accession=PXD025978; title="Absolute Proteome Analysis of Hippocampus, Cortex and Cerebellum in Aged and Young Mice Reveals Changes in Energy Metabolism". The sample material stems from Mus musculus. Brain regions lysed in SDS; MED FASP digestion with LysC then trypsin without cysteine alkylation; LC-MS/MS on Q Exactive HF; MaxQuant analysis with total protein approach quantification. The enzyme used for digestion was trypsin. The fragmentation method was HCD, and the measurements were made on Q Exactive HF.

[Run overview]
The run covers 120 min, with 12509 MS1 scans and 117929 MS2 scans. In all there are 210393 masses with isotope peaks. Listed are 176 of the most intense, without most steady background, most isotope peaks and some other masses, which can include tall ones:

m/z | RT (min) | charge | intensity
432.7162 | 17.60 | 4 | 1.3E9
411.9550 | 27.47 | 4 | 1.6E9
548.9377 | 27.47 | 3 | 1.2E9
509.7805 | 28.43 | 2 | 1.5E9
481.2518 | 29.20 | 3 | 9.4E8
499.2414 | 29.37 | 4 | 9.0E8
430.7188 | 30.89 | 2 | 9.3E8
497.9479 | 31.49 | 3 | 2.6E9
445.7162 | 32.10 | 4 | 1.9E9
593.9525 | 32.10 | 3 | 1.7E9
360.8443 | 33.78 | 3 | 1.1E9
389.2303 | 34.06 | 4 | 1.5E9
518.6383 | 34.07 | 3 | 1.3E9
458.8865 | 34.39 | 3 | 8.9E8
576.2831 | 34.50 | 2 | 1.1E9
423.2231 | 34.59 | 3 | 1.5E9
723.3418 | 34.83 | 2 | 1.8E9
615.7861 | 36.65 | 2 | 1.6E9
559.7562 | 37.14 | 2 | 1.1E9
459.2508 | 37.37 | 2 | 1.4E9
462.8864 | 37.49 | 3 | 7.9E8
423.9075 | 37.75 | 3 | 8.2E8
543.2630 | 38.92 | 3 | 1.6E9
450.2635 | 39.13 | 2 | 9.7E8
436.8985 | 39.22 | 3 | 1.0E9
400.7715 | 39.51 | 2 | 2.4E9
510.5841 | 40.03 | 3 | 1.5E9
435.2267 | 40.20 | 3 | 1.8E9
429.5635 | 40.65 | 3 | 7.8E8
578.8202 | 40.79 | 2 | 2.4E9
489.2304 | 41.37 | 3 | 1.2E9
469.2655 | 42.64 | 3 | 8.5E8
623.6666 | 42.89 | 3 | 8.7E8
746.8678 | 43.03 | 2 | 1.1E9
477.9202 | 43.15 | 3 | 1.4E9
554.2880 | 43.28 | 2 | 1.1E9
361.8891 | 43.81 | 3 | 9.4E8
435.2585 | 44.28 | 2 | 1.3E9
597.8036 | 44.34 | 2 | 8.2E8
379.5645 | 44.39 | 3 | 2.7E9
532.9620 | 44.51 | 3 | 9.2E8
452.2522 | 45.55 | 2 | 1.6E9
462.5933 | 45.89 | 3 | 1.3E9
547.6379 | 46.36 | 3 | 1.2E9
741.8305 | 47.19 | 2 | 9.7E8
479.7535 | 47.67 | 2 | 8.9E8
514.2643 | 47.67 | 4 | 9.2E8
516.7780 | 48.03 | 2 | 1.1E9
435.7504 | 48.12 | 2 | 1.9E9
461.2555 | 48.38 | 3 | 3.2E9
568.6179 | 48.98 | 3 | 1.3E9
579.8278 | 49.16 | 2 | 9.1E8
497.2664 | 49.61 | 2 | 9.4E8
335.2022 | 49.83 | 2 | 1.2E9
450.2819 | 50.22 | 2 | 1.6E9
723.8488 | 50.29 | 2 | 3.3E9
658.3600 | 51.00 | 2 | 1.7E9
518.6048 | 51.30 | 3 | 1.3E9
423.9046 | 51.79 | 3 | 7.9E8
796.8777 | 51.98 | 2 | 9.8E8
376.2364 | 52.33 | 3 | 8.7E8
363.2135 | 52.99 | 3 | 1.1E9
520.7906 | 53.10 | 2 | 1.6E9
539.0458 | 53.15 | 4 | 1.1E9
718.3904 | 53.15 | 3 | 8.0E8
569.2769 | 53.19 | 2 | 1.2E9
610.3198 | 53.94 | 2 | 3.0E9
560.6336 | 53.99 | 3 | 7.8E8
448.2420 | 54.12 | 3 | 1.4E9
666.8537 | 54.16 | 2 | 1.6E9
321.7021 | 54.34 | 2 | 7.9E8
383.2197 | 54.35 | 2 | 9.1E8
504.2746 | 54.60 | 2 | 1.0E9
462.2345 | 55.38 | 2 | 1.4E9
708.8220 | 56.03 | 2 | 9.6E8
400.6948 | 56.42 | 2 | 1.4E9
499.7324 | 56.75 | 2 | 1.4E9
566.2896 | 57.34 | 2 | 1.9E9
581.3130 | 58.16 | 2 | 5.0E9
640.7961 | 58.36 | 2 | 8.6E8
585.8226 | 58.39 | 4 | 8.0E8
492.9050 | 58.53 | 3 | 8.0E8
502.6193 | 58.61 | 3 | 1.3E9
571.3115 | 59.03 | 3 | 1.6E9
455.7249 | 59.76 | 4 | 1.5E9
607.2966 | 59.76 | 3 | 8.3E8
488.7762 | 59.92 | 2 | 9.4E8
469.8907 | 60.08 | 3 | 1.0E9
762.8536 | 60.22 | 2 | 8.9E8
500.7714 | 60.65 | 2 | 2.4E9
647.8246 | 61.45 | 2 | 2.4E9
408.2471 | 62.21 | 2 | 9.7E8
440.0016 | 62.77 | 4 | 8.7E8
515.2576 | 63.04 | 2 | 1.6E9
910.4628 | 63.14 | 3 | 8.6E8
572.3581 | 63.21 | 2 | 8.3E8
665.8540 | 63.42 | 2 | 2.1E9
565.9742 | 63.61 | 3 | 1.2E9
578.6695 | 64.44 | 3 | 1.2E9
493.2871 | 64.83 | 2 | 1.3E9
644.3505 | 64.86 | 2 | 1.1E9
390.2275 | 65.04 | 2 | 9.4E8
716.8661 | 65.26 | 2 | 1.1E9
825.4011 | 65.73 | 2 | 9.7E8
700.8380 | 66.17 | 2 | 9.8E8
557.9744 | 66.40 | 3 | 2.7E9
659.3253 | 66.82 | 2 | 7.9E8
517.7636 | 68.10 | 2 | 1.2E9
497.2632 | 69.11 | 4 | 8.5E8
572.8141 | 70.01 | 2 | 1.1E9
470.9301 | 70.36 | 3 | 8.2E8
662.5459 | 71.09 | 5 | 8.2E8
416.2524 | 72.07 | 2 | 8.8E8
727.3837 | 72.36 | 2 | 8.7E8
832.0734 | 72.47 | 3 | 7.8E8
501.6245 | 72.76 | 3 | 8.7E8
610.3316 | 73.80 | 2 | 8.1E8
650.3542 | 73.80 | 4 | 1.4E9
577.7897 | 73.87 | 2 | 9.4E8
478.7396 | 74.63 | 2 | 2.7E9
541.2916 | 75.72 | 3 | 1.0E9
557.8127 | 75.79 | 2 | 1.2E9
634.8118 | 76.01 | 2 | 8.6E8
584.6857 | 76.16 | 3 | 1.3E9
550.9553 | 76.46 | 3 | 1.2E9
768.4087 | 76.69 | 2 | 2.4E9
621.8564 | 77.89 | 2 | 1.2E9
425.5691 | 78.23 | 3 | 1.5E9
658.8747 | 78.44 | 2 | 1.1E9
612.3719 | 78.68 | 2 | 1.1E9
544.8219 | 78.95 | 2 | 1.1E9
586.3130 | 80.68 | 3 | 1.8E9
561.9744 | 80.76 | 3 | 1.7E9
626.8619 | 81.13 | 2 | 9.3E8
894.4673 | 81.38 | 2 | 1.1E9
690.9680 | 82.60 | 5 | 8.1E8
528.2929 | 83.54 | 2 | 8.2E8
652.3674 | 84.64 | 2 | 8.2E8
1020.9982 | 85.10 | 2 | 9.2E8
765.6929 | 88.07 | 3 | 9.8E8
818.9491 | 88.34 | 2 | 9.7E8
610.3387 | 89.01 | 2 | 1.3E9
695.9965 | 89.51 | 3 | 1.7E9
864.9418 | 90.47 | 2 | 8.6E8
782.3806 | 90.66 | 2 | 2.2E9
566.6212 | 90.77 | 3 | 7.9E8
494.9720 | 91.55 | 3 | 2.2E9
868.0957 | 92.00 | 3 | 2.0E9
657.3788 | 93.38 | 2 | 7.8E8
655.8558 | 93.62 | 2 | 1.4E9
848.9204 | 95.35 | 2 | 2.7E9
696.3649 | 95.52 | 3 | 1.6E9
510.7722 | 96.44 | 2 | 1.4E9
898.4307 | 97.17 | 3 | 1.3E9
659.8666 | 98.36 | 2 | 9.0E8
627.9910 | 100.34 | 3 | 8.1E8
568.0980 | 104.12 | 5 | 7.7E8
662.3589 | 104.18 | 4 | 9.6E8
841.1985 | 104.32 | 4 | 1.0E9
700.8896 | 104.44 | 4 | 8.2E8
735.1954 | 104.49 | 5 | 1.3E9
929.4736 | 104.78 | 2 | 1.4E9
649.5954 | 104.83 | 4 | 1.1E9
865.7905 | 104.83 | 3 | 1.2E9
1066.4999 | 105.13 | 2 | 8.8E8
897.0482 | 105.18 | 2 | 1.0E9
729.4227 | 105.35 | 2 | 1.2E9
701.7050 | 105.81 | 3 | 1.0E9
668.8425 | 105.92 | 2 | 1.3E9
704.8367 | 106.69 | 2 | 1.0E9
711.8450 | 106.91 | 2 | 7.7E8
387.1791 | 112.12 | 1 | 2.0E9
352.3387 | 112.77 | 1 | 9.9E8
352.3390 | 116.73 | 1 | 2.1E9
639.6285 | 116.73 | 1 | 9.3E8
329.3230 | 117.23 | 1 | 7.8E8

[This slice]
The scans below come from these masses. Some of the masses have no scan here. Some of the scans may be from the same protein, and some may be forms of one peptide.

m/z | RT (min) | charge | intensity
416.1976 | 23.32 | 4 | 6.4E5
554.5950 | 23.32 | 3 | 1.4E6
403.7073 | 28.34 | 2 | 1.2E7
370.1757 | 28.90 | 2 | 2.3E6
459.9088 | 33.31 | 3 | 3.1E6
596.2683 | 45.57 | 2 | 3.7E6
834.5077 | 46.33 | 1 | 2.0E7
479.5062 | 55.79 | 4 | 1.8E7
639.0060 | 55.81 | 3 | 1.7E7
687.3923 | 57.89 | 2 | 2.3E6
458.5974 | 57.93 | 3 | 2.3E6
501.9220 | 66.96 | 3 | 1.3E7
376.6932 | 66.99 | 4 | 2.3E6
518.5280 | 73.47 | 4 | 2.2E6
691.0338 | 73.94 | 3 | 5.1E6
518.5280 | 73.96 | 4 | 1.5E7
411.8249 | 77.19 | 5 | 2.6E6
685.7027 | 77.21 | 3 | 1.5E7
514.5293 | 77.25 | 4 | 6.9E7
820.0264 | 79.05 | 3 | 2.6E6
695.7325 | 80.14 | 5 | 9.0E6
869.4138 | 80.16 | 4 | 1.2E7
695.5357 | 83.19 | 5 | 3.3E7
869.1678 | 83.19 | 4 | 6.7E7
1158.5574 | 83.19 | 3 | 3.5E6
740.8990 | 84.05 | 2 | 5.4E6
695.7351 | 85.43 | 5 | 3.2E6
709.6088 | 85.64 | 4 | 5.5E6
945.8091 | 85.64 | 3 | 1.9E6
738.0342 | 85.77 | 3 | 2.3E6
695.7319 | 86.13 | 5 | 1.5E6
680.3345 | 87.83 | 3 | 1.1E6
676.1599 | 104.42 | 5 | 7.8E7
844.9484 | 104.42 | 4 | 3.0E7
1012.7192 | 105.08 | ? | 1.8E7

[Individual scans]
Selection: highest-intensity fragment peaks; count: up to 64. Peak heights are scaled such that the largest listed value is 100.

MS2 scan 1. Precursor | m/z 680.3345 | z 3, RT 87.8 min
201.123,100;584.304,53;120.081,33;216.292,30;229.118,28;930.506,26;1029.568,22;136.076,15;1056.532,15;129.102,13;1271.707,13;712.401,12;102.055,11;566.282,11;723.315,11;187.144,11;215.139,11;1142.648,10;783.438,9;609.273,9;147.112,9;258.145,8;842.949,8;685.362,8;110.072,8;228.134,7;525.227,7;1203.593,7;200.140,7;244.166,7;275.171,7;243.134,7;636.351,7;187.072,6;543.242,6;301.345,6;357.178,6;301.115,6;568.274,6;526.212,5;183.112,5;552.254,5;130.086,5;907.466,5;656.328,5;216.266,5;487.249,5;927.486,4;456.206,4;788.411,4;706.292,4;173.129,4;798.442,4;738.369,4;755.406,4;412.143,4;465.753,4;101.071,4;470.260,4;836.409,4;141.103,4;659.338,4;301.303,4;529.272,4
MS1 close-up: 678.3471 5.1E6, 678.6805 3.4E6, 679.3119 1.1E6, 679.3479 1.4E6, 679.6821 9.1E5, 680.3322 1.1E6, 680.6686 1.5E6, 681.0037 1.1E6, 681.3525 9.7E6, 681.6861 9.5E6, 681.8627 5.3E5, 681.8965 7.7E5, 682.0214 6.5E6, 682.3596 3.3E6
Best match: TNRLAELEEFINGPNNAH
Estimated confidence: good
Next best: -
Source protein: Clathrin heavy chain 1 (Cltc, Q68FD5)
Identified fragments: immonium E = 102.055, immonium H = 110.072, immonium F = 120.081, y5 = 552.254, y6 = 609.273, b6 = 685.362, y7-NH3 = 706.292, y7 = 723.315, b7 = 798.442, y8 = 836.409, b8 = 927.486, b9 = 1056.532, b10 = 1203.593

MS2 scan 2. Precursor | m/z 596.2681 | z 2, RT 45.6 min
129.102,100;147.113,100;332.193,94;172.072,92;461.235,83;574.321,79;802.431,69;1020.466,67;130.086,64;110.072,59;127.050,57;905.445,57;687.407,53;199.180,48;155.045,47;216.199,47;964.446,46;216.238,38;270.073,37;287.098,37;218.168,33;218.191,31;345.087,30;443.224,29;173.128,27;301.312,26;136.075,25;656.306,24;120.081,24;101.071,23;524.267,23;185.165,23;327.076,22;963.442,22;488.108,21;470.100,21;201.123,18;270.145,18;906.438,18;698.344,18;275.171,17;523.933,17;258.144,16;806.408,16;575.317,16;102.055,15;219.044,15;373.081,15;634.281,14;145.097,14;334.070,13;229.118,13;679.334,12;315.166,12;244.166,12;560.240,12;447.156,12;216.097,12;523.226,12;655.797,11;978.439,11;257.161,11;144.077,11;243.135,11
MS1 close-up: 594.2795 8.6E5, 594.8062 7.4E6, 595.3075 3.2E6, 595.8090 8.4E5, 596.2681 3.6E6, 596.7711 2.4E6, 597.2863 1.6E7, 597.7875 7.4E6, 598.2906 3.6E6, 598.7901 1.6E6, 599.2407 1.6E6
Best match: GNDCDLLEGQK
Estimated confidence: firm
Next best: -
Source protein: Protein odr-4 homolog (Odr4, Q4PJX1)
Identified fragments: immonium Q = 101.071, immonium E = 102.055, y1-H2O = 129.102, y1-NH3 = 130.086, a2 = 144.077, y1 = 147.113, b2-NH3 = 155.045, b2 = 172.072, int(DL-CO) = 201.123, int(DC) = 219.044, int(DL) = 229.118, int(LE) = 243.135, y2-H2O = 257.161, y2-NH3 = 258.144, b3-NH3 = 270.073, y2 = 275.171, b3 = 287.098, y3-NH3 = 315.166, y3 = 332.193, int(DCD) = 334.070, b4-NH3 = 373.081, y4-H2O = 443.224, int(DCDL) = 447.156, y4 = 461.235, b5-NH3 = 488.108, y5 = 574.321, y6 = 687.407, y7 = 802.431, y8 = 905.445, y9 = 1020.466

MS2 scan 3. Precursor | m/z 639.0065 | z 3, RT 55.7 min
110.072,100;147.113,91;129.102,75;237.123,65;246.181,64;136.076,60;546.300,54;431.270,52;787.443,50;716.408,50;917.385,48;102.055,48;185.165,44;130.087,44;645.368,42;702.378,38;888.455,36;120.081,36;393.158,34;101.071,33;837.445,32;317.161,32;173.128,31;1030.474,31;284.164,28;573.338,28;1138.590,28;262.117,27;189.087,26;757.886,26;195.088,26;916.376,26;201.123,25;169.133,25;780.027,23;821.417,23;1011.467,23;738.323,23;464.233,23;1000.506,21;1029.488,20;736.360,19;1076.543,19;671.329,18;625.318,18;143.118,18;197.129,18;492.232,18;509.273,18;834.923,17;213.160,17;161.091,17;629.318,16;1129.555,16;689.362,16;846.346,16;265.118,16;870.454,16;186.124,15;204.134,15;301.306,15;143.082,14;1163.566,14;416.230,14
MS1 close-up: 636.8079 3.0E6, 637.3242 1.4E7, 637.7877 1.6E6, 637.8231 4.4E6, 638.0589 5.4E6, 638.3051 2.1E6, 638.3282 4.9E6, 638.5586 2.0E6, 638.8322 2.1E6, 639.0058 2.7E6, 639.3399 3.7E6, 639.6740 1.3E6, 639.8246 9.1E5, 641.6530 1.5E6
Best match: STLVHLGEYQAAVDGARK
Estimated confidence: firm
Next best: -
Source protein: Clathrin heavy chain 1 (Cltc, Q68FD5)
Identified fragments: immonium Q = 101.071, immonium E = 102.055, immonium H = 110.072, y1-H2O = 129.102, y1-NH3 = 130.087, immonium Y = 136.076, y1 = 147.113, a2 = 161.091, b2 = 189.087, b3-H2O = 284.164, y4 = 431.270, y5 = 546.300, y6 = 645.368, y13++ = 689.362, y7 = 716.408, y14++ = 757.886, y8 = 787.443, b8 = 837.445, b9 = 1000.506

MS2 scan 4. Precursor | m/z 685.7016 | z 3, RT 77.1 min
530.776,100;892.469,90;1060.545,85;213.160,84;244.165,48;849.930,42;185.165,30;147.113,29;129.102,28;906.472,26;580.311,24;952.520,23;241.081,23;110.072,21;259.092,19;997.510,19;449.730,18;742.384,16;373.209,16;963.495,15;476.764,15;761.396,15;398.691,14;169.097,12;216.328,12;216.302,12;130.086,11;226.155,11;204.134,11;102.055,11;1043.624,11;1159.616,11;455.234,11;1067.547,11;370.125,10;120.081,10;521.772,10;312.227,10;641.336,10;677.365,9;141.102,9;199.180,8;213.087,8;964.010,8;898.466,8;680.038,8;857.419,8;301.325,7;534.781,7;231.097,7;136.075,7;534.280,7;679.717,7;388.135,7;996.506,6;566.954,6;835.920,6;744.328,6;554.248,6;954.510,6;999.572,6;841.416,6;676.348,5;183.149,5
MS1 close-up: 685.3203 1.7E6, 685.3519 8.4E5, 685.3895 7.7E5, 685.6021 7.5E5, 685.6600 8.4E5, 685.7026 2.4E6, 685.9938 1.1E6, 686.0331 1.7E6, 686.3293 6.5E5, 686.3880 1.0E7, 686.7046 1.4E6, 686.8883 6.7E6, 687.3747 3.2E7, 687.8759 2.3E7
Best match: MREHLELFWSRVNIPK
Estimated confidence: good
Next best: -
Source protein: Clathrin heavy chain 1 (Cltc, Q68FD5)
Identified fragments: immonium E = 102.055, immonium H = 110.072, immonium F = 120.081, y1-H2O = 129.102, y1-NH3 = 130.086, y1 = 147.113, y2-H2O = 226.155, y2 = 244.165, b6++ = 398.691, b7++ = 455.234, b4 = 554.248, b13-NH3++ = 841.416, b13++ = 849.930, b14++ = 906.472, y8 = 999.572
Further peaks fit a co-eluting peptide: LVVPASQCGSLIGK, charge 2, m/z 686.39; its peaks: y2 = 204.134, b2 = 213.160, b3 = 312.227, y7 = 677.365, y10 = 963.495, y11 = 1060.545, y12 = 1159.616

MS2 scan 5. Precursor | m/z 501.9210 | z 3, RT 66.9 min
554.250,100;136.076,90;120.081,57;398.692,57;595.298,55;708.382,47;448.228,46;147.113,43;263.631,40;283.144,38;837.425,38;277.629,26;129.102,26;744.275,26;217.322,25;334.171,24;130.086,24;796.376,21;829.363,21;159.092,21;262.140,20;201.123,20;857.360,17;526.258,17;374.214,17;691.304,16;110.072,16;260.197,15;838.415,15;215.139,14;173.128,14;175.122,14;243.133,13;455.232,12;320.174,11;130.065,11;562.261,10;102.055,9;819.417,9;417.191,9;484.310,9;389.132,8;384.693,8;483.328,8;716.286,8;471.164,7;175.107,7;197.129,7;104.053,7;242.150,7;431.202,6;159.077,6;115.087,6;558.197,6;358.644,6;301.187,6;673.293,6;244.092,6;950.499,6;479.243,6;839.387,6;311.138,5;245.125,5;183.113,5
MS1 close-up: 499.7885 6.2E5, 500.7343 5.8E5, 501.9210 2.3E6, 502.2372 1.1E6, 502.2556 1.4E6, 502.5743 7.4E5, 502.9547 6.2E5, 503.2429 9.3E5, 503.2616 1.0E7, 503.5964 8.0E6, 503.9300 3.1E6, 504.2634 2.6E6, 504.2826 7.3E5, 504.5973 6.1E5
Relative to scan 4, this peptide measures about 551.34 Da lighter. Shared peaks include that scan's b4, b6++ and b7++. Shifted by that mass: that scan's y8 to 448.228 (y3 here).
Best match: MREHLELFWSR
Estimated confidence: firm
Next best: -
Source protein: Clathrin heavy chain 1 (Cltc, Q68FD5)
Identified fragments: immonium E = 102.055, immonium M = 104.053, immonium H = 110.072, immonium F = 120.081, immonium W = 159.092, int(LE-CO) = 215.139, int(LE) = 243.133, y2-NH3 = 245.125, b4++ = 277.629, b5++ = 334.171, b6++ = 398.692, b3 = 417.191, y3-NH3 = 431.202, y3 = 448.228, b7++ = 455.232, a4 = 526.258, b4 = 554.250, y4 = 595.298, y5 = 708.382, b6 = 796.376, y6-H2O = 819.417, y6 = 837.425

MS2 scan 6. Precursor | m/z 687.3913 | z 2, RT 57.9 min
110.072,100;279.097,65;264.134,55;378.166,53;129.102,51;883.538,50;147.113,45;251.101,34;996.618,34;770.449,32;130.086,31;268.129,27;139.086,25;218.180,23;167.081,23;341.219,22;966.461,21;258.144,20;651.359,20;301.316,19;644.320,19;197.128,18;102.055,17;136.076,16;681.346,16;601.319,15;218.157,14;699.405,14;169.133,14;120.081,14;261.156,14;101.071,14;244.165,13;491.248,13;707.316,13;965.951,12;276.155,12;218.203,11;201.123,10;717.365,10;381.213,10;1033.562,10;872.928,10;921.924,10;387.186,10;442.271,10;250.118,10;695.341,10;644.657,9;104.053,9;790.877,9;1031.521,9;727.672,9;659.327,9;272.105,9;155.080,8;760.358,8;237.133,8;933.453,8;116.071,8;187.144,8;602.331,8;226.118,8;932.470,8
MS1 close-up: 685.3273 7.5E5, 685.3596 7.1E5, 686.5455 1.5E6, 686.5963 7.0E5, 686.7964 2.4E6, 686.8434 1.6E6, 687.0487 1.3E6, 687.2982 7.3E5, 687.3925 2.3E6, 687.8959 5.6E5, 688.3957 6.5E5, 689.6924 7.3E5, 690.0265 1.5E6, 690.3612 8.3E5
Best match: DYVILATRTPPK
Estimated confidence: firm
Next best: -
Source protein: Protein odr-4 homolog (Odr4, Q4PJX1)
Identified fragments: y1-H2O = 129.102, y1-NH3 = 130.086, immonium Y = 136.076, y1 = 147.113, y2 = 244.165, a2 = 251.101, b2 = 279.097, y3 = 341.219, b3 = 378.166, y4 = 442.271, b4 = 491.248, y6 = 699.405, y7 = 770.449, y8 = 883.538, y9 = 996.618, b9 = 1033.562

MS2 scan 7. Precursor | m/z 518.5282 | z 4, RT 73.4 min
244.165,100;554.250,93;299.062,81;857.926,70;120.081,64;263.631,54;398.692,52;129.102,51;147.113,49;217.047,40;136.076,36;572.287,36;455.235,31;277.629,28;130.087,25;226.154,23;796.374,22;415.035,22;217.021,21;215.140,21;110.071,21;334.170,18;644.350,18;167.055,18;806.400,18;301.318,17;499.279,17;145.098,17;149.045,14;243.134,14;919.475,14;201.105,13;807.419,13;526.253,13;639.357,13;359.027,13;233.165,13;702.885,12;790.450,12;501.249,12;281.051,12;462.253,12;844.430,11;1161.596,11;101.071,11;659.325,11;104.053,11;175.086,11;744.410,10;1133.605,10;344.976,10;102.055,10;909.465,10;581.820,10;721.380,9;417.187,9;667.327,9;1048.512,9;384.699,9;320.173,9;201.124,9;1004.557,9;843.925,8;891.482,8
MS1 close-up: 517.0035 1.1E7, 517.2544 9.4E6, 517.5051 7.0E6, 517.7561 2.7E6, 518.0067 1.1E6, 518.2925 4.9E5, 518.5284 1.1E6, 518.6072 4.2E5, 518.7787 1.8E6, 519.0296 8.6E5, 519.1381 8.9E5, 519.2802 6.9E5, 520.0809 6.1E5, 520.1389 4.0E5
Compared with scan 4, the neutral mass is about 16.00 Da heavier. Recurring here: that scan's b4, b6++, b7++, y1 and y2. Shifted by that mass, divided by the ion's charge: that scan's b13++ to 857.926.
Best match: MREHLELFW[Oxidation]SRVNIPK
Estimated confidence: fair
Next best: -
Source protein: Clathrin heavy chain 1 (Cltc, Q68FD5), if the peptide is right
Identified fragments: immonium E = 102.055, immonium M = 104.053, immonium H = 110.071, immonium F = 120.081, y1-H2O = 129.102, y1-NH3 = 130.087, y1 = 147.113, int(LE-CO) = 215.140, y2-H2O = 226.154, int(LE) = 243.134, y2 = 244.165, b4++ = 277.629, b5++ = 334.170, b6++ = 398.692, b3 = 417.187, b7++ = 455.235, y8-H2O++ = 499.279, b11+++ = 501.249, a4 = 526.253, b4 = 554.250, b13+++ = 572.287, y9++ = 581.820, b5 = 667.327, y11++ = 702.885, b6 = 796.374, b13++ = 857.926, b7 = 909.465

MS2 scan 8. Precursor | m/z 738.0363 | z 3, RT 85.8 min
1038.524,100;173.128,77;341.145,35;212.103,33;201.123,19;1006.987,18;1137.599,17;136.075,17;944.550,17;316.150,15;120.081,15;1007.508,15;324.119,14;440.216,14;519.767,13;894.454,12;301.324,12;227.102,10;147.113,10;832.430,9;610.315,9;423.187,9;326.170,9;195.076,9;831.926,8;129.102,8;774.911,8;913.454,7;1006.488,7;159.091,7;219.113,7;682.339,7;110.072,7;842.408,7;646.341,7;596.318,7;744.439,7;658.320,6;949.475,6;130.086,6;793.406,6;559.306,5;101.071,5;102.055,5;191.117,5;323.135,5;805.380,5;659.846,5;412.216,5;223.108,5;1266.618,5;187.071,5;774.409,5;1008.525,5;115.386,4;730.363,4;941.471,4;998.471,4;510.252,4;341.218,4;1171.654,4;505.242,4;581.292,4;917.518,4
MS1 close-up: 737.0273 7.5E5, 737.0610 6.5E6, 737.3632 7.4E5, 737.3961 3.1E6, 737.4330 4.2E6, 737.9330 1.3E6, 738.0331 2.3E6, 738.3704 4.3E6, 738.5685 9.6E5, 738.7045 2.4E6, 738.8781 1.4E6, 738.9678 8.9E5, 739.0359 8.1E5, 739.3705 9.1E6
Best match: SIDAYDNFDNISLAQRLEK
Estimated confidence: good
Next best: -
Source protein: Clathrin heavy chain 1 (Cltc, Q68FD5)
Identified fragments: immonium Q = 101.071, immonium E = 102.055, immonium F = 120.081, y1-H2O = 129.102, y1-NH3 = 130.086, immonium Y = 136.075, y1 = 147.113, a2 = 173.128, b2 = 201.123, b3 = 316.150, y6 = 744.439, y13++ = 774.409, y13++ isotope = 774.911, y14++ = 831.926, y14++ isotope = 832.430, y15++ = 913.454, y8 = 944.550, y17++ = 1006.488

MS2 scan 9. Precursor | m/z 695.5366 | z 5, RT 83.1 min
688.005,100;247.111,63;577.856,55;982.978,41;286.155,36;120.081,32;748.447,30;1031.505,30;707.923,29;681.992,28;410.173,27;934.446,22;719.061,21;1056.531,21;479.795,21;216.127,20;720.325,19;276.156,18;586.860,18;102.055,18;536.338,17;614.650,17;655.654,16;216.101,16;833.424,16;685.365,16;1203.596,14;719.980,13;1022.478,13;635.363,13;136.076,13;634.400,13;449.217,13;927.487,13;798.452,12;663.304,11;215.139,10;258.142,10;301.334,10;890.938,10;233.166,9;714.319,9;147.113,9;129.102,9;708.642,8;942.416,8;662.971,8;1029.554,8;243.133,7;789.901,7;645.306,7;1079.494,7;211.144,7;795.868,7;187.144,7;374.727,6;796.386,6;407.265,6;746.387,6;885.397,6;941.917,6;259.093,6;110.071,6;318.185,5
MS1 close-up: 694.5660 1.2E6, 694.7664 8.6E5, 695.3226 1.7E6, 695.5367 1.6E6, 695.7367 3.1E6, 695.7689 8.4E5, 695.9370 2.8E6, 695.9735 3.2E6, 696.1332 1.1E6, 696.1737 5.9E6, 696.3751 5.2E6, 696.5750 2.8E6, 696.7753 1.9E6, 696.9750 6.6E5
Compared with scan 1, the neutral mass is about 1434.66 Da heavier. Recurring here: scan 1's b6, b7, b8, b9 and b10.
Best match: TNRLAELEEFINGPNNAHIQQVGDRCYDEK
Estimated confidence: good
Next best: -
Source protein: Clathrin heavy chain 1 (Cltc, Q68FD5)
Identified fragments: immonium E = 102.055, immonium H = 110.071, immonium F = 120.081, y1-H2O = 129.102, immonium Y = 136.076, y1 = 147.113, b2 = 216.101, y2-H2O = 258.142, y2 = 276.156, y17+++ = 662.971, y17+++ isotope = 663.304, y18+++ = 681.992, b6 = 685.365, y13++ = 795.868, b7 = 798.452, b8 = 927.487, y18++ = 1022.478, b9 = 1056.531, y19++ = 1079.494, b10 = 1203.596

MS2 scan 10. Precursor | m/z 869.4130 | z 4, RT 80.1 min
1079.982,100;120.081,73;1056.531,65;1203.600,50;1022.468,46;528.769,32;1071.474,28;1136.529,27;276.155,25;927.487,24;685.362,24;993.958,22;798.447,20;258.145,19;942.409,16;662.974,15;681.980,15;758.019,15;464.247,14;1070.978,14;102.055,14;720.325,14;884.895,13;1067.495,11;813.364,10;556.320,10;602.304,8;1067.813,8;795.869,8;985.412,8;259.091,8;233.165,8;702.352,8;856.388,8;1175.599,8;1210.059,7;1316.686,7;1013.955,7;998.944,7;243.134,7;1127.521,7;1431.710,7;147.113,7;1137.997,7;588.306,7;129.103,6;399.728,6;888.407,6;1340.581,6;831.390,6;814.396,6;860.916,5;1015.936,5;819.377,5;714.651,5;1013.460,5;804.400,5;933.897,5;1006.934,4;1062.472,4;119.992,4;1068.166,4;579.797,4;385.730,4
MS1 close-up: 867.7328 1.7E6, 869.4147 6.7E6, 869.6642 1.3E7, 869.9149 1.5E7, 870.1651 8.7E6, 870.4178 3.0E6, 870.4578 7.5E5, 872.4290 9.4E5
Against scan 9, this peptide measures about 0.98 Da heavier. Recurring here: scan 9's b9, b10, y1, y2, y13++, y17+++, y18++ and y18+++. Moved by the same mass, divided by the ion's charge: that scan's y19++ to 1079.982.
Best match: TNRLAELEEFIN[Deamidated]GPNNAHIQQVGDRCYDEK
Estimated confidence: firm
Next best: -
Source protein: Clathrin heavy chain 1 (Cltc, Q68FD5)
Identified fragments: immonium E = 102.055, immonium F = 120.081, y1-H2O = 129.103, y1 = 147.113, int(EL) = 243.134, y2-H2O = 258.145, int(EE) = 259.091, y2 = 276.155, b7++ = 399.728, b8++ = 464.247, b9++ = 528.769, b5 = 556.320, b10++ = 602.304, y17+++ = 662.974, y18+++ = 681.980, b6 = 685.362, y19+++ = 720.325, y20+++ = 758.019, y13++ = 795.869, b7 = 798.447, y14++ = 831.390, y15++ = 888.407, b8 = 927.487, y8 = 985.412, y17++ = 993.958, y18-H2O++ = 1013.460, y18-NH3++ = 1013.955, y18++ = 1022.468, b9 = 1056.531, y19-H2O++ = 1070.978, y19-NH3++ = 1071.474, y19++ = 1079.982, y20-H2O++ = 1127.521, y20++ = 1136.529, a10 = 1175.599, b10 = 1203.600, y21++ = 1210.059, b11 = 1316.686, y11 = 1340.581, b12 = 1431.710

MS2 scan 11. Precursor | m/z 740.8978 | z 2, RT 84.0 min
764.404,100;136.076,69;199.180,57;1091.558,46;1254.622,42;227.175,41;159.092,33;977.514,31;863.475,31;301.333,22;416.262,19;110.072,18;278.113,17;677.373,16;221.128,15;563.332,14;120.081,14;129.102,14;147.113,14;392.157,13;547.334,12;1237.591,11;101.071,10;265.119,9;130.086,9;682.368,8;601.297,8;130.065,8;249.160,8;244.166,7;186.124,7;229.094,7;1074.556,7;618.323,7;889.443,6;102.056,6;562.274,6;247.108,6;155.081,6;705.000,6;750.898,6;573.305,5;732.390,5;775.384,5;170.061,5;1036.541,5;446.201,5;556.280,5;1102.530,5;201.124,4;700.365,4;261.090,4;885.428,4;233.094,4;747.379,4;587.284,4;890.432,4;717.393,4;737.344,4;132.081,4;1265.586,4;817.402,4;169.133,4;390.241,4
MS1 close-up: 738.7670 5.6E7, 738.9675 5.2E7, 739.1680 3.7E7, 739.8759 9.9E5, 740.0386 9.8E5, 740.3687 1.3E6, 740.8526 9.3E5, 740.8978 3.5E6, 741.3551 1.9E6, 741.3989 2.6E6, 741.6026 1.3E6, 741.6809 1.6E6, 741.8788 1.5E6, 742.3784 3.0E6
Best match: LLYNNVSNFGRLA
Estimated confidence: firm
Next best: -
Source protein: Clathrin heavy chain 1 (Cltc, Q68FD5)
Identified fragments: immonium F = 120.081, immonium Y = 136.076, a2 = 199.180, b2 = 227.175, int(NN) = 229.094, int(YN) = 278.113, b3 = 390.241, int(YNN) = 392.157, y4 = 416.262, y5 = 563.332, b5-NH3 = 601.297, b5 = 618.323, y6 = 677.373, b6-NH3 = 700.365, b6 = 717.393, precursor-NH3++ = 732.390, y7-NH3 = 747.379, y7 = 764.404, y8 = 863.475, y9 = 977.514, y10 = 1091.558, y11-NH3 = 1237.591, y11 = 1254.622

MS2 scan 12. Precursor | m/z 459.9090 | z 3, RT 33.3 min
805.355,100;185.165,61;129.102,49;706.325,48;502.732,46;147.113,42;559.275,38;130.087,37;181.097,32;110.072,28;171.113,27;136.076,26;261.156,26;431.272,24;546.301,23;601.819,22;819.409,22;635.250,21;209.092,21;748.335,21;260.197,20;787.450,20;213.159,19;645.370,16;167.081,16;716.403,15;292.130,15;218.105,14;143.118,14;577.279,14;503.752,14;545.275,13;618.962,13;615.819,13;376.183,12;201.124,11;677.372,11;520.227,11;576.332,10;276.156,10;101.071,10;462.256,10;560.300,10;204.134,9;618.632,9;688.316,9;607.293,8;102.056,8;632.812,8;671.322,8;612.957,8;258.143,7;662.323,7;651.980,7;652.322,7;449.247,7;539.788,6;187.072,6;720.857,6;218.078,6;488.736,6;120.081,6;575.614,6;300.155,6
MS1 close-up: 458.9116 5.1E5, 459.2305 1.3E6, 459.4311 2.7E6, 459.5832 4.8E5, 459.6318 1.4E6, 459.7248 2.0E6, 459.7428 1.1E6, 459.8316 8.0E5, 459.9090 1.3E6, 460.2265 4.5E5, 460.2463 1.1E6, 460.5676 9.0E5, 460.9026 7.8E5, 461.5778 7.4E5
Relative to scan 3, this peptide measures about 537.29 Da lighter. The peaks in common include that scan's y1, y4, y5, y6, y7 and y8. Shifted by that mass: that scan's b8 to 300.155 (b3 here).
Best match: LGEYQAAVDGARK
Estimated confidence: firm
Next best: -
Source protein: Clathrin heavy chain 1 (Cltc, Q68FD5)
Identified fragments: immonium Q = 101.071, immonium E = 102.056, y1-H2O = 129.102, y1-NH3 = 130.087, immonium Y = 136.076, a2 = 143.118, y1 = 147.113, b2 = 171.113, b3 = 300.155, y4 = 431.272, y9-H2O++ = 449.247, y10++ = 539.788, y5 = 546.301, b12-H2O++ = 607.293, y12++ = 632.812, y6 = 645.370, b6 = 662.323, y7 = 716.403, y8 = 787.450

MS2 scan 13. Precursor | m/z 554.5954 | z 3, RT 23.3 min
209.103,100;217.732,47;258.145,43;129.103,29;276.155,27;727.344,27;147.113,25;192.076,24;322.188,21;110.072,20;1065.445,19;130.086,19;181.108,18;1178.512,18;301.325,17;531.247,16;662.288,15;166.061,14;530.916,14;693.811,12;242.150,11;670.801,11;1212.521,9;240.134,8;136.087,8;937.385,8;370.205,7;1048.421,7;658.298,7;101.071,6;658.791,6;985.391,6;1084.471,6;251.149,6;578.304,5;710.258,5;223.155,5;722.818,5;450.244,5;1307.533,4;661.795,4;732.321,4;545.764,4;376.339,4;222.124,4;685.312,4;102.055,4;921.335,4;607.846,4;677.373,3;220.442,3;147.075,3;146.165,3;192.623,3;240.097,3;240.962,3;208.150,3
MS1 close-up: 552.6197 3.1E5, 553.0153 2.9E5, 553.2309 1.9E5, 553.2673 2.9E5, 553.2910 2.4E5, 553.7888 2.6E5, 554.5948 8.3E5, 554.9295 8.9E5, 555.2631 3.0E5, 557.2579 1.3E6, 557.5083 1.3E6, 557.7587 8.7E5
Best match: AHIQQVGDRCYDEK
Estimated confidence: firm
Next best: -
Source protein: Clathrin heavy chain 1 (Cltc, Q68FD5)
Identified fragments: immonium Q = 101.071, immonium E = 102.055, immonium H = 110.072, y1-H2O = 129.103, y1-NH3 = 130.086, y1 = 147.113, a2 = 181.108, b2 = 209.103, int(HI-CO) = 223.155, int(IQ) = 242.150, int(HI) = 251.149, y2-H2O = 258.145, y2 = 276.155, b3 = 322.188, int(IQQ) = 370.205, b4 = 450.244, y13+++ = 530.916, y13+++ isotope = 531.247, b10-H2O++ = 545.764, b5 = 578.304, y11-H2O++ = 661.795, y11-NH3++ = 662.288, y11++ = 670.801, b6 = 677.373, b12++ = 693.811, y12++ = 727.344, y9 = 1084.471, y10 = 1212.521

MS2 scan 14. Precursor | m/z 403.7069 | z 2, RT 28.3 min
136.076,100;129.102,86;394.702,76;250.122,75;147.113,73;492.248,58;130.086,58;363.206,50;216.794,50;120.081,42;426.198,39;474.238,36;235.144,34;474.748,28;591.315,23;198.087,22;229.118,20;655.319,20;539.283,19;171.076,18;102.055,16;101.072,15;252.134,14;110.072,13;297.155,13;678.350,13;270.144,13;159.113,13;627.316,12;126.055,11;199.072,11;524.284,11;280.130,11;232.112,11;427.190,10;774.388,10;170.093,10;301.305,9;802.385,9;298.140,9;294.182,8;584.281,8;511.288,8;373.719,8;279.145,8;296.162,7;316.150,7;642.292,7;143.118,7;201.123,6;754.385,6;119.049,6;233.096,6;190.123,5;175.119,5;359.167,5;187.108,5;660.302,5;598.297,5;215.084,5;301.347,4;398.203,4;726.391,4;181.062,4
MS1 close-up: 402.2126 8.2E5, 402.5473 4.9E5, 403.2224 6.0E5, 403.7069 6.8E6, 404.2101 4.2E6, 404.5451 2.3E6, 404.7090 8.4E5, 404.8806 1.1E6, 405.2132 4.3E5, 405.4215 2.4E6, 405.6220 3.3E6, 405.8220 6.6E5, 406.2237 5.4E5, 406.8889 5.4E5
Best match: QSVELCK
Estimated confidence: firm
Next best: -
Source protein: Clathrin heavy chain 1 (Cltc, Q68FD5)
Identified fragments: a1 = 101.072, immonium E = 102.055, y1-H2O = 129.102, y1-NH3 = 130.086, y1 = 147.113, int(SV-CO) = 159.113, int(SV) = 187.108, b2-H2O = 198.087, b2-NH3 = 199.072, int(VE-CO) = 201.123, int(VE) = 229.118, y2-H2O = 232.112, y2-NH3 = 233.096, y2 = 250.122, y5++ = 296.162, b3-H2O = 297.155, b3-NH3 = 298.140, int(SVE) = 316.150, y3 = 363.206, precursor-H2O++ = 394.702, b4-H2O = 426.198, y4-H2O = 474.238, y4 = 492.248, b5-H2O = 539.283, y5 = 591.315, b6-H2O = 642.292, b6 = 660.302, y6 = 678.350

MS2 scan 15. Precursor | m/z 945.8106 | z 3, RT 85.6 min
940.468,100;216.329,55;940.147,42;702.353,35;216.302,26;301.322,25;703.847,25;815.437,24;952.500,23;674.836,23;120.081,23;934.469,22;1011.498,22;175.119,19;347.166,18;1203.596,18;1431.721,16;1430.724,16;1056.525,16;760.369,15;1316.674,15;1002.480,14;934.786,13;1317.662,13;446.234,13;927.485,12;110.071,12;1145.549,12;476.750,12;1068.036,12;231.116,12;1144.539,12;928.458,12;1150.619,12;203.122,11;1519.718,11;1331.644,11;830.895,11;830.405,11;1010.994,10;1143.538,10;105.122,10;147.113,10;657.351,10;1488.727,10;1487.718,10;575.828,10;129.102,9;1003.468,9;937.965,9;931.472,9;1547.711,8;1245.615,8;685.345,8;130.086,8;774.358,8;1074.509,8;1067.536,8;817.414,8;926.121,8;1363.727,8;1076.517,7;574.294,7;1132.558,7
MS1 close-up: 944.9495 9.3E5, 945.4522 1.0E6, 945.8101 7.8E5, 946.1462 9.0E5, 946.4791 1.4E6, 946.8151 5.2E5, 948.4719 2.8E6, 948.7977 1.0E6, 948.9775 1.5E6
Against scan 9, the neutral mass is about 638.24 Da lighter. Shared peaks include that scan's b8, b9 and b10. Shifted by that mass, divided by the ion's charge: scan 9's y13++ to 476.750 (y8++ here), y19++ to 760.369 (y14++ here).
Best match: TNRLAELEEFINGPNNAHIQQVGDR
Estimated confidence: firm
Next best: -
Source protein: Clathrin heavy chain 1 (Cltc, Q68FD5)
Identified fragments: immonium H = 110.071, immonium F = 120.081, y1 = 175.119, y3 = 347.166, y4 = 446.234, y8++ = 476.750, y5 = 574.294, y12++ = 674.836, y6 = 702.353, y14++ = 760.369, y7 = 815.437, b8 = 927.485, y8 = 952.500, b18-NH3++ = 1002.480, b18++ = 1010.994, b18++ isotope = 1011.498, b9 = 1056.525, b19++ = 1067.536, b19++ isotope = 1068.036, b10 = 1203.596, b11 = 1316.674, y12-NH3 = 1331.644, b12 = 1430.724, b12 isotope = 1431.721, y14 = 1519.718

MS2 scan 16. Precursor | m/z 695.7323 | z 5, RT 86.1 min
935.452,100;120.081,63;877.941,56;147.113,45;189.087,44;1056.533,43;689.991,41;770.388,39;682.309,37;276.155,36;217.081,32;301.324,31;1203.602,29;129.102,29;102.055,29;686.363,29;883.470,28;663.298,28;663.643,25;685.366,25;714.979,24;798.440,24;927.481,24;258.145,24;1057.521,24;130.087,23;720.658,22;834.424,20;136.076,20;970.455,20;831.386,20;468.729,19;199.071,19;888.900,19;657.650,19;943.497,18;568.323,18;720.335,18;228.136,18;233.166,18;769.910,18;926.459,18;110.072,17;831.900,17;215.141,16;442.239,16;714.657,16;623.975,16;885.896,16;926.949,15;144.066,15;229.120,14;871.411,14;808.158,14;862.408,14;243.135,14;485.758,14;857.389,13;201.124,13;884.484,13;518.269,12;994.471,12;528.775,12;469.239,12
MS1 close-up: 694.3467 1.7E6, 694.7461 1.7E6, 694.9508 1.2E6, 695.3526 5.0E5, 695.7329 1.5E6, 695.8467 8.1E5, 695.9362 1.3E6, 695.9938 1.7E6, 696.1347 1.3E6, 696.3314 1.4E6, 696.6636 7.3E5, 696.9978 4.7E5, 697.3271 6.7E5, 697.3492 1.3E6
Best match: TNRLAELEEFINGPNN[Deamidated]AHIQQVGDRCYDEK
Estimated confidence: tentative
Next best: TNRLAELEEFIN[Deamidated]GPNNAHIQQVGDRCYDEK (speculative)
Positional isomers that this scan does not fully resolve.
Source protein: Clathrin heavy chain 1 (Cltc, Q68FD5), if the peptide is right
Identified fragments under the best match: immonium E = 102.055, immonium H = 110.072, immonium F = 120.081, y1-H2O = 129.102, y1-NH3 = 130.087, immonium Y = 136.076, y1 = 147.113, b2-NH3 = 199.071, y2-H2O = 258.145, y2 = 276.155, b9++ = 528.775, y17+++ = 663.298, y18+++ = 682.309, b6 = 685.366, y19+++ = 720.335, b7 = 798.440, y14++ = 831.386, y15++ = 888.900, b8 = 927.481, b9 = 1056.533, b10 = 1203.602

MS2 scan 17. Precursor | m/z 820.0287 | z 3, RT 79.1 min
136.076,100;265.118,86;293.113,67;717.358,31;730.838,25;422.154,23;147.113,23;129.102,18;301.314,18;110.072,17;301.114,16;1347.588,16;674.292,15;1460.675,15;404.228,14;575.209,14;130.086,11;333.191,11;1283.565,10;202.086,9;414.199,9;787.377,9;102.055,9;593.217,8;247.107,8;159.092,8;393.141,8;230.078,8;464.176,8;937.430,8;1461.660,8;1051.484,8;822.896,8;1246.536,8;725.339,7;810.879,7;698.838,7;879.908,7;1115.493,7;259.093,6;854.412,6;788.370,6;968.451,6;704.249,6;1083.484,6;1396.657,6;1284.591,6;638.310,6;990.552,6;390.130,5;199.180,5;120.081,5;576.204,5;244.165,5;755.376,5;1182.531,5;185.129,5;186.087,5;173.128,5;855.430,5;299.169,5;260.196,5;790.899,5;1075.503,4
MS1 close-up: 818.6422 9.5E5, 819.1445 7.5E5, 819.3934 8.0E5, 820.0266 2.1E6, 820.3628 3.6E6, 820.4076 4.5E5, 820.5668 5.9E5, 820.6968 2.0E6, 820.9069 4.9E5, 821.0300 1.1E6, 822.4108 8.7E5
Best match: YEEYDNAIITMM[Oxidation]NHPTDAWK
Estimated confidence: good
Next best: -
Source protein: Clathrin heavy chain 1 (Cltc, Q68FD5)
Identified fragments: immonium E = 102.055, immonium H = 110.072, y1-H2O = 129.102, y1-NH3 = 130.086, immonium Y = 136.076, y1 = 147.113, immonium W = 159.092, int(AI) = 185.129, int(NA) = 186.087, int(DN) = 230.078, int(EE) = 259.093, a2 = 265.118, b2 = 293.113, int(NAI) = 299.169, int(DNA) = 301.114, y2 = 333.191, int(YDN) = 393.141, y3 = 404.228, int(DNAI) = 414.199, b3 = 422.154, int(YDNA) = 464.176, y11++ = 674.292, y12-CH4SO++ = 698.838, y6 = 717.358, y12++ = 730.838, y13-CH4SO++ = 755.376, y13++ = 787.377, y14-CH4SO++ = 790.899, y14++ = 822.896, y7 = 854.412, y15++ = 879.908, y16++ = 937.430, y8 = 968.451, y18-CH4SO++ = 1051.484, y18++ = 1083.484, y9 = 1115.493, y10-CH4SO = 1182.531, y10 = 1246.536, y11 = 1347.588, y12-CH4SO = 1396.657, y12 = 1460.675

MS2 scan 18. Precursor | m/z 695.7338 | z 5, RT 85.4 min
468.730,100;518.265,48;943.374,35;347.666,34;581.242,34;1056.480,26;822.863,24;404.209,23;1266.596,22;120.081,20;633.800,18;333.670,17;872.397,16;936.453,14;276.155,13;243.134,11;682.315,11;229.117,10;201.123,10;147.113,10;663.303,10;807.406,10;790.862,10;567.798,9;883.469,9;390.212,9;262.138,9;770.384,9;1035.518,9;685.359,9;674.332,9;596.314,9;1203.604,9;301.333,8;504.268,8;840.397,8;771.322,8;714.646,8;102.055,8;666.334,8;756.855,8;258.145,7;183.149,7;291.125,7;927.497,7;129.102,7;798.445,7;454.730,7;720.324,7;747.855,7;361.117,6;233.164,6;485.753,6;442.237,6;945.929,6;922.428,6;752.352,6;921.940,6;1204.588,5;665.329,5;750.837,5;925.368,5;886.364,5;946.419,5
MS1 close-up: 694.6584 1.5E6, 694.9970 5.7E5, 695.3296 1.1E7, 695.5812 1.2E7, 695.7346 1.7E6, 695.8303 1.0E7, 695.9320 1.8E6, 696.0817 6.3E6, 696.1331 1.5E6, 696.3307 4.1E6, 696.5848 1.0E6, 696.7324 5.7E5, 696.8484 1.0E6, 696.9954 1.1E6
Best match: TNRLAELEEFIN[Deamidated]GPNNAHIQQVGDRCYDEK
Estimated confidence: speculative
Next best: TNRLAELEEFINGPNN[Deamidated]AHIQQVGDRCYDEK (speculative); TNRLAELEEFINGPN[Deamidated]NAHIQQVGDRCYDEK (speculative)
Positional isomers that this scan does not fully resolve.
Source protein: Clathrin heavy chain 1 (Cltc, Q68FD5), if the peptide is right
Identified fragments under the best match: immonium E = 102.055, immonium F = 120.081, y1-H2O = 129.102, y1 = 147.113, y2-H2O = 258.145, y2 = 276.155, b6 = 685.359, y19+++ = 720.324, b7 = 798.445, y14-NH3++ = 822.863, b8 = 927.497, b10 = 1203.604

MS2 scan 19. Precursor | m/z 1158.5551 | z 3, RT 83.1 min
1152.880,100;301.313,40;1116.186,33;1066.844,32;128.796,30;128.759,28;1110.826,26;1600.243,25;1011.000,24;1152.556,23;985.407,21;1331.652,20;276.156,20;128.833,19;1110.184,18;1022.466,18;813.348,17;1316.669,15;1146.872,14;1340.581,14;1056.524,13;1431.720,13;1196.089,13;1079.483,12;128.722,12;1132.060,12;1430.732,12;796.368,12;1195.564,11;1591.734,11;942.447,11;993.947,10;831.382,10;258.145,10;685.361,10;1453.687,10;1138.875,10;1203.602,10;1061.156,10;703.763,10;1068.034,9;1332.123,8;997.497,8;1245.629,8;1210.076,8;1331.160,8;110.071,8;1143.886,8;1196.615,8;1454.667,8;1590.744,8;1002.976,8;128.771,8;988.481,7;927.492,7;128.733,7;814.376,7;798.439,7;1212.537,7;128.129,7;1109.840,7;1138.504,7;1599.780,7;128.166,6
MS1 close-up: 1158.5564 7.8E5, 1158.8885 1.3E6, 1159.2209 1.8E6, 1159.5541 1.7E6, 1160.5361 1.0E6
Same neutral mass as scan 9, in a different charge state and at about the same time. Shared peaks include scan 9's b6, b7, b8, b9, b10, y2, y18++ and y19++.
Best match: TNRLAELEEFINGPNNAHIQQVGDRCYDEK
Estimated confidence: firm
Next best: -
Source protein: Clathrin heavy chain 1 (Cltc, Q68FD5)
Identified fragments: immonium H = 110.071, y2-H2O = 258.145, y2 = 276.156, b6 = 685.361, b7 = 798.439, y6 = 813.348, y14++ = 831.382, b8 = 927.492, y8 = 985.407, y17++ = 993.947, b18++ = 1011.000, y18++ = 1022.466, b9 = 1056.524, y19++ = 1079.483, precursor-H2O+++ = 1152.556, precursor-NH3+++ = 1152.880, b10 = 1203.602, y10 = 1212.537, b11 = 1316.669, b24++ = 1331.160, b24++ isotope = 1331.652, y11 = 1340.581, b12 = 1430.732, y12 = 1453.687, y13 = 1590.744, y13 isotope = 1591.734, b28++ = 1599.780

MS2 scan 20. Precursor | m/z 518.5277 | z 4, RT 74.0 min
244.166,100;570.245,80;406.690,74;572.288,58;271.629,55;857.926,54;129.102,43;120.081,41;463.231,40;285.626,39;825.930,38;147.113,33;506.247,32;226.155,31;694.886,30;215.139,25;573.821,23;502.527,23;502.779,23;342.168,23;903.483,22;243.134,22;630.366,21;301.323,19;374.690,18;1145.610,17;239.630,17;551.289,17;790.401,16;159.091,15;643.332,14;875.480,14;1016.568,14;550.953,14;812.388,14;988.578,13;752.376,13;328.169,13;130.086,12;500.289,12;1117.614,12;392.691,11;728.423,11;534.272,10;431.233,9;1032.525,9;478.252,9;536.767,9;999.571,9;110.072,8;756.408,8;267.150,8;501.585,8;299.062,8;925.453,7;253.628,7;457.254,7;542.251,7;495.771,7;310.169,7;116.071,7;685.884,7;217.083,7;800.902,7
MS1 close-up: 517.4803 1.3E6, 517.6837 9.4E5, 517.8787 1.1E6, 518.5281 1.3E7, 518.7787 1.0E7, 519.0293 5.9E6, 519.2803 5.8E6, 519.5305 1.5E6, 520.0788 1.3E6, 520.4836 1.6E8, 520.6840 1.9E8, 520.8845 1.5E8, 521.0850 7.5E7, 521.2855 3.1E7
Against scan 4, this peptide measures about 16.00 Da heavier. Recurring here: scan 4's y1, y2 and y8. Shifted by that mass, divided by the ion's charge: scan 4's b4 to 570.245, b6++ to 406.690, b7++ to 463.231, b13++ to 857.926.
Best match: M[Oxidation]REHLELFWSRVNIPK
Estimated confidence: firm
Next best: -
Source protein: Clathrin heavy chain 1 (Cltc, Q68FD5)
Identified fragments: immonium H = 110.072, immonium F = 120.081, y1-H2O = 129.102, y1-NH3 = 130.086, y1 = 147.113, immonium W = 159.091, int(LE-CO) = 215.139, y2-H2O = 226.155, int(LE) = 243.134, y2 = 244.166, b4++ = 285.626, b5++ = 342.168, b6++ = 406.690, int(SRVN) = 457.254, b7++ = 463.231, y8++ = 500.289, precursor-CH4SO++++ = 502.527, precursor-CH4SO++++ isotope = 502.779, b4-CH4SO = 506.247, b12+++ = 534.272, b8++ = 536.767, a4 = 542.251, b4 = 570.245, b13+++ = 572.288, y9++ = 573.821, y10++ = 630.366, y11-H2O++ = 685.884, y11++ = 694.886, b12++ = 800.902, b13++ = 857.926, y14-H2O++ = 875.480, b7 = 925.453, y8 = 999.571

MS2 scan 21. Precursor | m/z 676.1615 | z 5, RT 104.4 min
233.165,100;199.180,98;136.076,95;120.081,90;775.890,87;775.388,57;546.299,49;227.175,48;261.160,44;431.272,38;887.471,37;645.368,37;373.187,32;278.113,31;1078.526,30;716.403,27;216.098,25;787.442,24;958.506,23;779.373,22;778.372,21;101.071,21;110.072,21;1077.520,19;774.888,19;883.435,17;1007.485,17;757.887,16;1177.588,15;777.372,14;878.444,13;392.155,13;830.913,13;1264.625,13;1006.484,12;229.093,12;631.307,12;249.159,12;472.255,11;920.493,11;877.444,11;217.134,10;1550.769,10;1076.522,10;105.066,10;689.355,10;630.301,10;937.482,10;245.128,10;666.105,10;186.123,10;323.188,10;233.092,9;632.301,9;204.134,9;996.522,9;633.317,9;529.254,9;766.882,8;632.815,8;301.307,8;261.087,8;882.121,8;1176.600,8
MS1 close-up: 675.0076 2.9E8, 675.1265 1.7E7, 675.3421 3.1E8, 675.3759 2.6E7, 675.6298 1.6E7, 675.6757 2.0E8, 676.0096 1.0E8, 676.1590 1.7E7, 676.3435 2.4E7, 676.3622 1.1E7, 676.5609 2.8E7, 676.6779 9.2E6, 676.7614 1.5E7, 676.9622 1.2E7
Compared with scan 3, this peptide measures about 1461.77 Da heavier. Recurring here: scan 3's y4, y5, y6, y7, y8, y13++ and y14++.
Best match: LLYNNVSNFGRLASTLVHLGEYQAAVDGARK
Estimated confidence: good
Next best: -
Source protein: Clathrin heavy chain 1 (Cltc, Q68FD5)
Identified fragments: immonium Q = 101.071, immonium H = 110.072, immonium F = 120.081, immonium Y = 136.076, a2 = 199.180, b2 = 227.175, int(NN) = 229.093, int(YN) = 278.113, y6++ = 323.188, int(YNN) = 392.155, y4 = 431.272, y5 = 546.299, y12++ = 632.815, y12++ isotope = 633.317, y6 = 645.368, y13++ = 689.355, y7 = 716.403, y14++ = 757.887, y8 = 787.442, y25+++ = 887.471, y26+++ = 920.493, y27+++ = 958.506, y28+++ = 996.522, y12 = 1264.625
Further peaks fit a co-eluting peptide: FLSQPFQVAEVFTGHMGK, charge 3, m/z 675.01; its peaks: y2 = 204.134, b2 = 261.160, y5 = 529.254, y6 = 630.301, y7 = 777.372, y10 = 1076.522

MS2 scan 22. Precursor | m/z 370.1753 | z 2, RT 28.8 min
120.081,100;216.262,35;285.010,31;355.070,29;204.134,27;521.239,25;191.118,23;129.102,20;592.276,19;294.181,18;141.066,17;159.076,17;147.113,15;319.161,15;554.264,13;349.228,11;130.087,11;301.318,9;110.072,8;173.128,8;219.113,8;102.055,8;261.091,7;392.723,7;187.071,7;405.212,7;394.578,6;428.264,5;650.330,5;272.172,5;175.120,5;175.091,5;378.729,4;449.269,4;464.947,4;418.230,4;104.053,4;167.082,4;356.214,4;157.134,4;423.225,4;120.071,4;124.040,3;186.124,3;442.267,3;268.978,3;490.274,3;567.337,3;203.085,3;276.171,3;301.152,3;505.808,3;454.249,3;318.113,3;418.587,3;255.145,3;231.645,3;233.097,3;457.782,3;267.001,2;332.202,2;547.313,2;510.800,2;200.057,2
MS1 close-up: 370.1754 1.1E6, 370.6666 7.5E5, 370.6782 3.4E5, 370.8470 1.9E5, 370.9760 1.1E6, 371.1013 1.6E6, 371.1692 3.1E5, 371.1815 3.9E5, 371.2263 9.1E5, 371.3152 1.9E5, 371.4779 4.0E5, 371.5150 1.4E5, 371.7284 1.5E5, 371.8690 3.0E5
Best match: FACVDGK
Estimated confidence: firm
Next best: -
Source protein: Clathrin heavy chain 1 (Cltc, Q68FD5)
Identified fragments: immonium F = 120.081, y1-H2O = 129.102, y1-NH3 = 130.087, y1 = 147.113, int(CV-CO) = 175.091, y2-H2O = 186.124, a2 = 191.118, int(CV) = 203.085, y2 = 204.134, b2 = 219.113, y3-H2O = 301.152, int(CVD) = 318.113, y3 = 319.161, y4 = 418.230, y5 = 521.239, y6 = 592.276

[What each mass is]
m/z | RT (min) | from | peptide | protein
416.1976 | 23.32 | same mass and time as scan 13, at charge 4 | AHIQQVGDRCYDEK | Cltc
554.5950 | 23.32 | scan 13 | AHIQQVGDRCYDEK | Cltc
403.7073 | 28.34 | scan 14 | QSVELCK | Cltc
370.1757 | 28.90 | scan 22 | FACVDGK | Cltc
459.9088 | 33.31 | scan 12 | LGEYQAAVDGARK | Cltc
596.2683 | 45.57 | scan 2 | GNDCDLLEGQK | Odr4
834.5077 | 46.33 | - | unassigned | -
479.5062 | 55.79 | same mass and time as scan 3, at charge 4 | STLVHLGEYQAAVDGARK | Cltc
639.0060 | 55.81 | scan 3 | STLVHLGEYQAAVDGARK | Cltc
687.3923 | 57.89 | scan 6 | DYVILATRTPPK | Odr4
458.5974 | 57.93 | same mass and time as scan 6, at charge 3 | DYVILATRTPPK | Odr4
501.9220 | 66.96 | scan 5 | MREHLELFWSR | Cltc
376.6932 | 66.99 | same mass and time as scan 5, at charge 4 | MREHLELFWSR | Cltc
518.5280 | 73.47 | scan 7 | MREHLELFW[Oxidation]SRVNIPK (uncertain) | Cltc, if the peptide is right
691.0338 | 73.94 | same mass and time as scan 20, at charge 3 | M[Oxidation]REHLELFWSRVNIPK | Cltc
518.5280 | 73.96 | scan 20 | M[Oxidation]REHLELFWSRVNIPK | Cltc
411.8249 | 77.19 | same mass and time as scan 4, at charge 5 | MREHLELFWSRVNIPK | Cltc
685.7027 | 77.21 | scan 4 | MREHLELFWSRVNIPK | Cltc
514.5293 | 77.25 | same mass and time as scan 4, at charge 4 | MREHLELFWSRVNIPK | Cltc
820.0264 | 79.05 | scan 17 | YEEYDNAIITMM[Oxidation]NHPTDAWK | Cltc
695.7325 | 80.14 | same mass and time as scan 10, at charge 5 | TNRLAELEEFIN[Deamidated]GPNNAHIQQVGDRCYDEK | Cltc
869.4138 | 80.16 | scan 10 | TNRLAELEEFIN[Deamidated]GPNNAHIQQVGDRCYDEK | Cltc
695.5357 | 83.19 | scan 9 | TNRLAELEEFINGPNNAHIQQVGDRCYDEK | Cltc
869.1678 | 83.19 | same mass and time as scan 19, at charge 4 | TNRLAELEEFINGPNNAHIQQVGDRCYDEK | Cltc
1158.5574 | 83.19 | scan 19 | TNRLAELEEFINGPNNAHIQQVGDRCYDEK | Cltc
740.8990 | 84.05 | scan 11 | LLYNNVSNFGRLA | Cltc
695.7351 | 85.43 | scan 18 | TNRLAELEEFIN[Deamidated]GPNNAHIQQVGDRCYDEK (only a guess) | Cltc, if the peptide is right
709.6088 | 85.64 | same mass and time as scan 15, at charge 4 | TNRLAELEEFINGPNNAHIQQVGDR | Cltc
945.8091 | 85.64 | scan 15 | TNRLAELEEFINGPNNAHIQQVGDR | Cltc
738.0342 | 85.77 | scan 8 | SIDAYDNFDNISLAQRLEK | Cltc
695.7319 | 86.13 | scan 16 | TNRLAELEEFINGPNN[Deamidated]AHIQQVGDRCYDEK (only a guess) | Cltc, if the peptide is right
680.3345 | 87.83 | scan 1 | TNRLAELEEFINGPNNAH | Cltc
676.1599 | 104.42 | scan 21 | LLYNNVSNFGRLASTLVHLGEYQAAVDGARK | Cltc
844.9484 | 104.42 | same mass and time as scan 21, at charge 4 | LLYNNVSNFGRLASTLVHLGEYQAAVDGARK | Cltc
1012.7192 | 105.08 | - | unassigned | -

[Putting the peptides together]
- Scans 1, 3, 4, 5, 8, 9, 10, 11, 12, 13, 14, 15, 17, 19, 20, 21 and 22: 14 peptides of Clathrin heavy chain 1 (Cltc, Q68FD5). These scans cover residues 1180-1209, 1216-1246, 1258-1264, 1332-1347, 1368-1387, 1483-1501 and 1523-1529 of its 1675 residues. Scans 7, 16 and 18 may belong here too.
- Scans 2 and 6: 2 peptides of Protein odr-4 homolog (Odr4, Q4PJX1). These scans cover residues 39-50 and 228-238 of its 447 residues.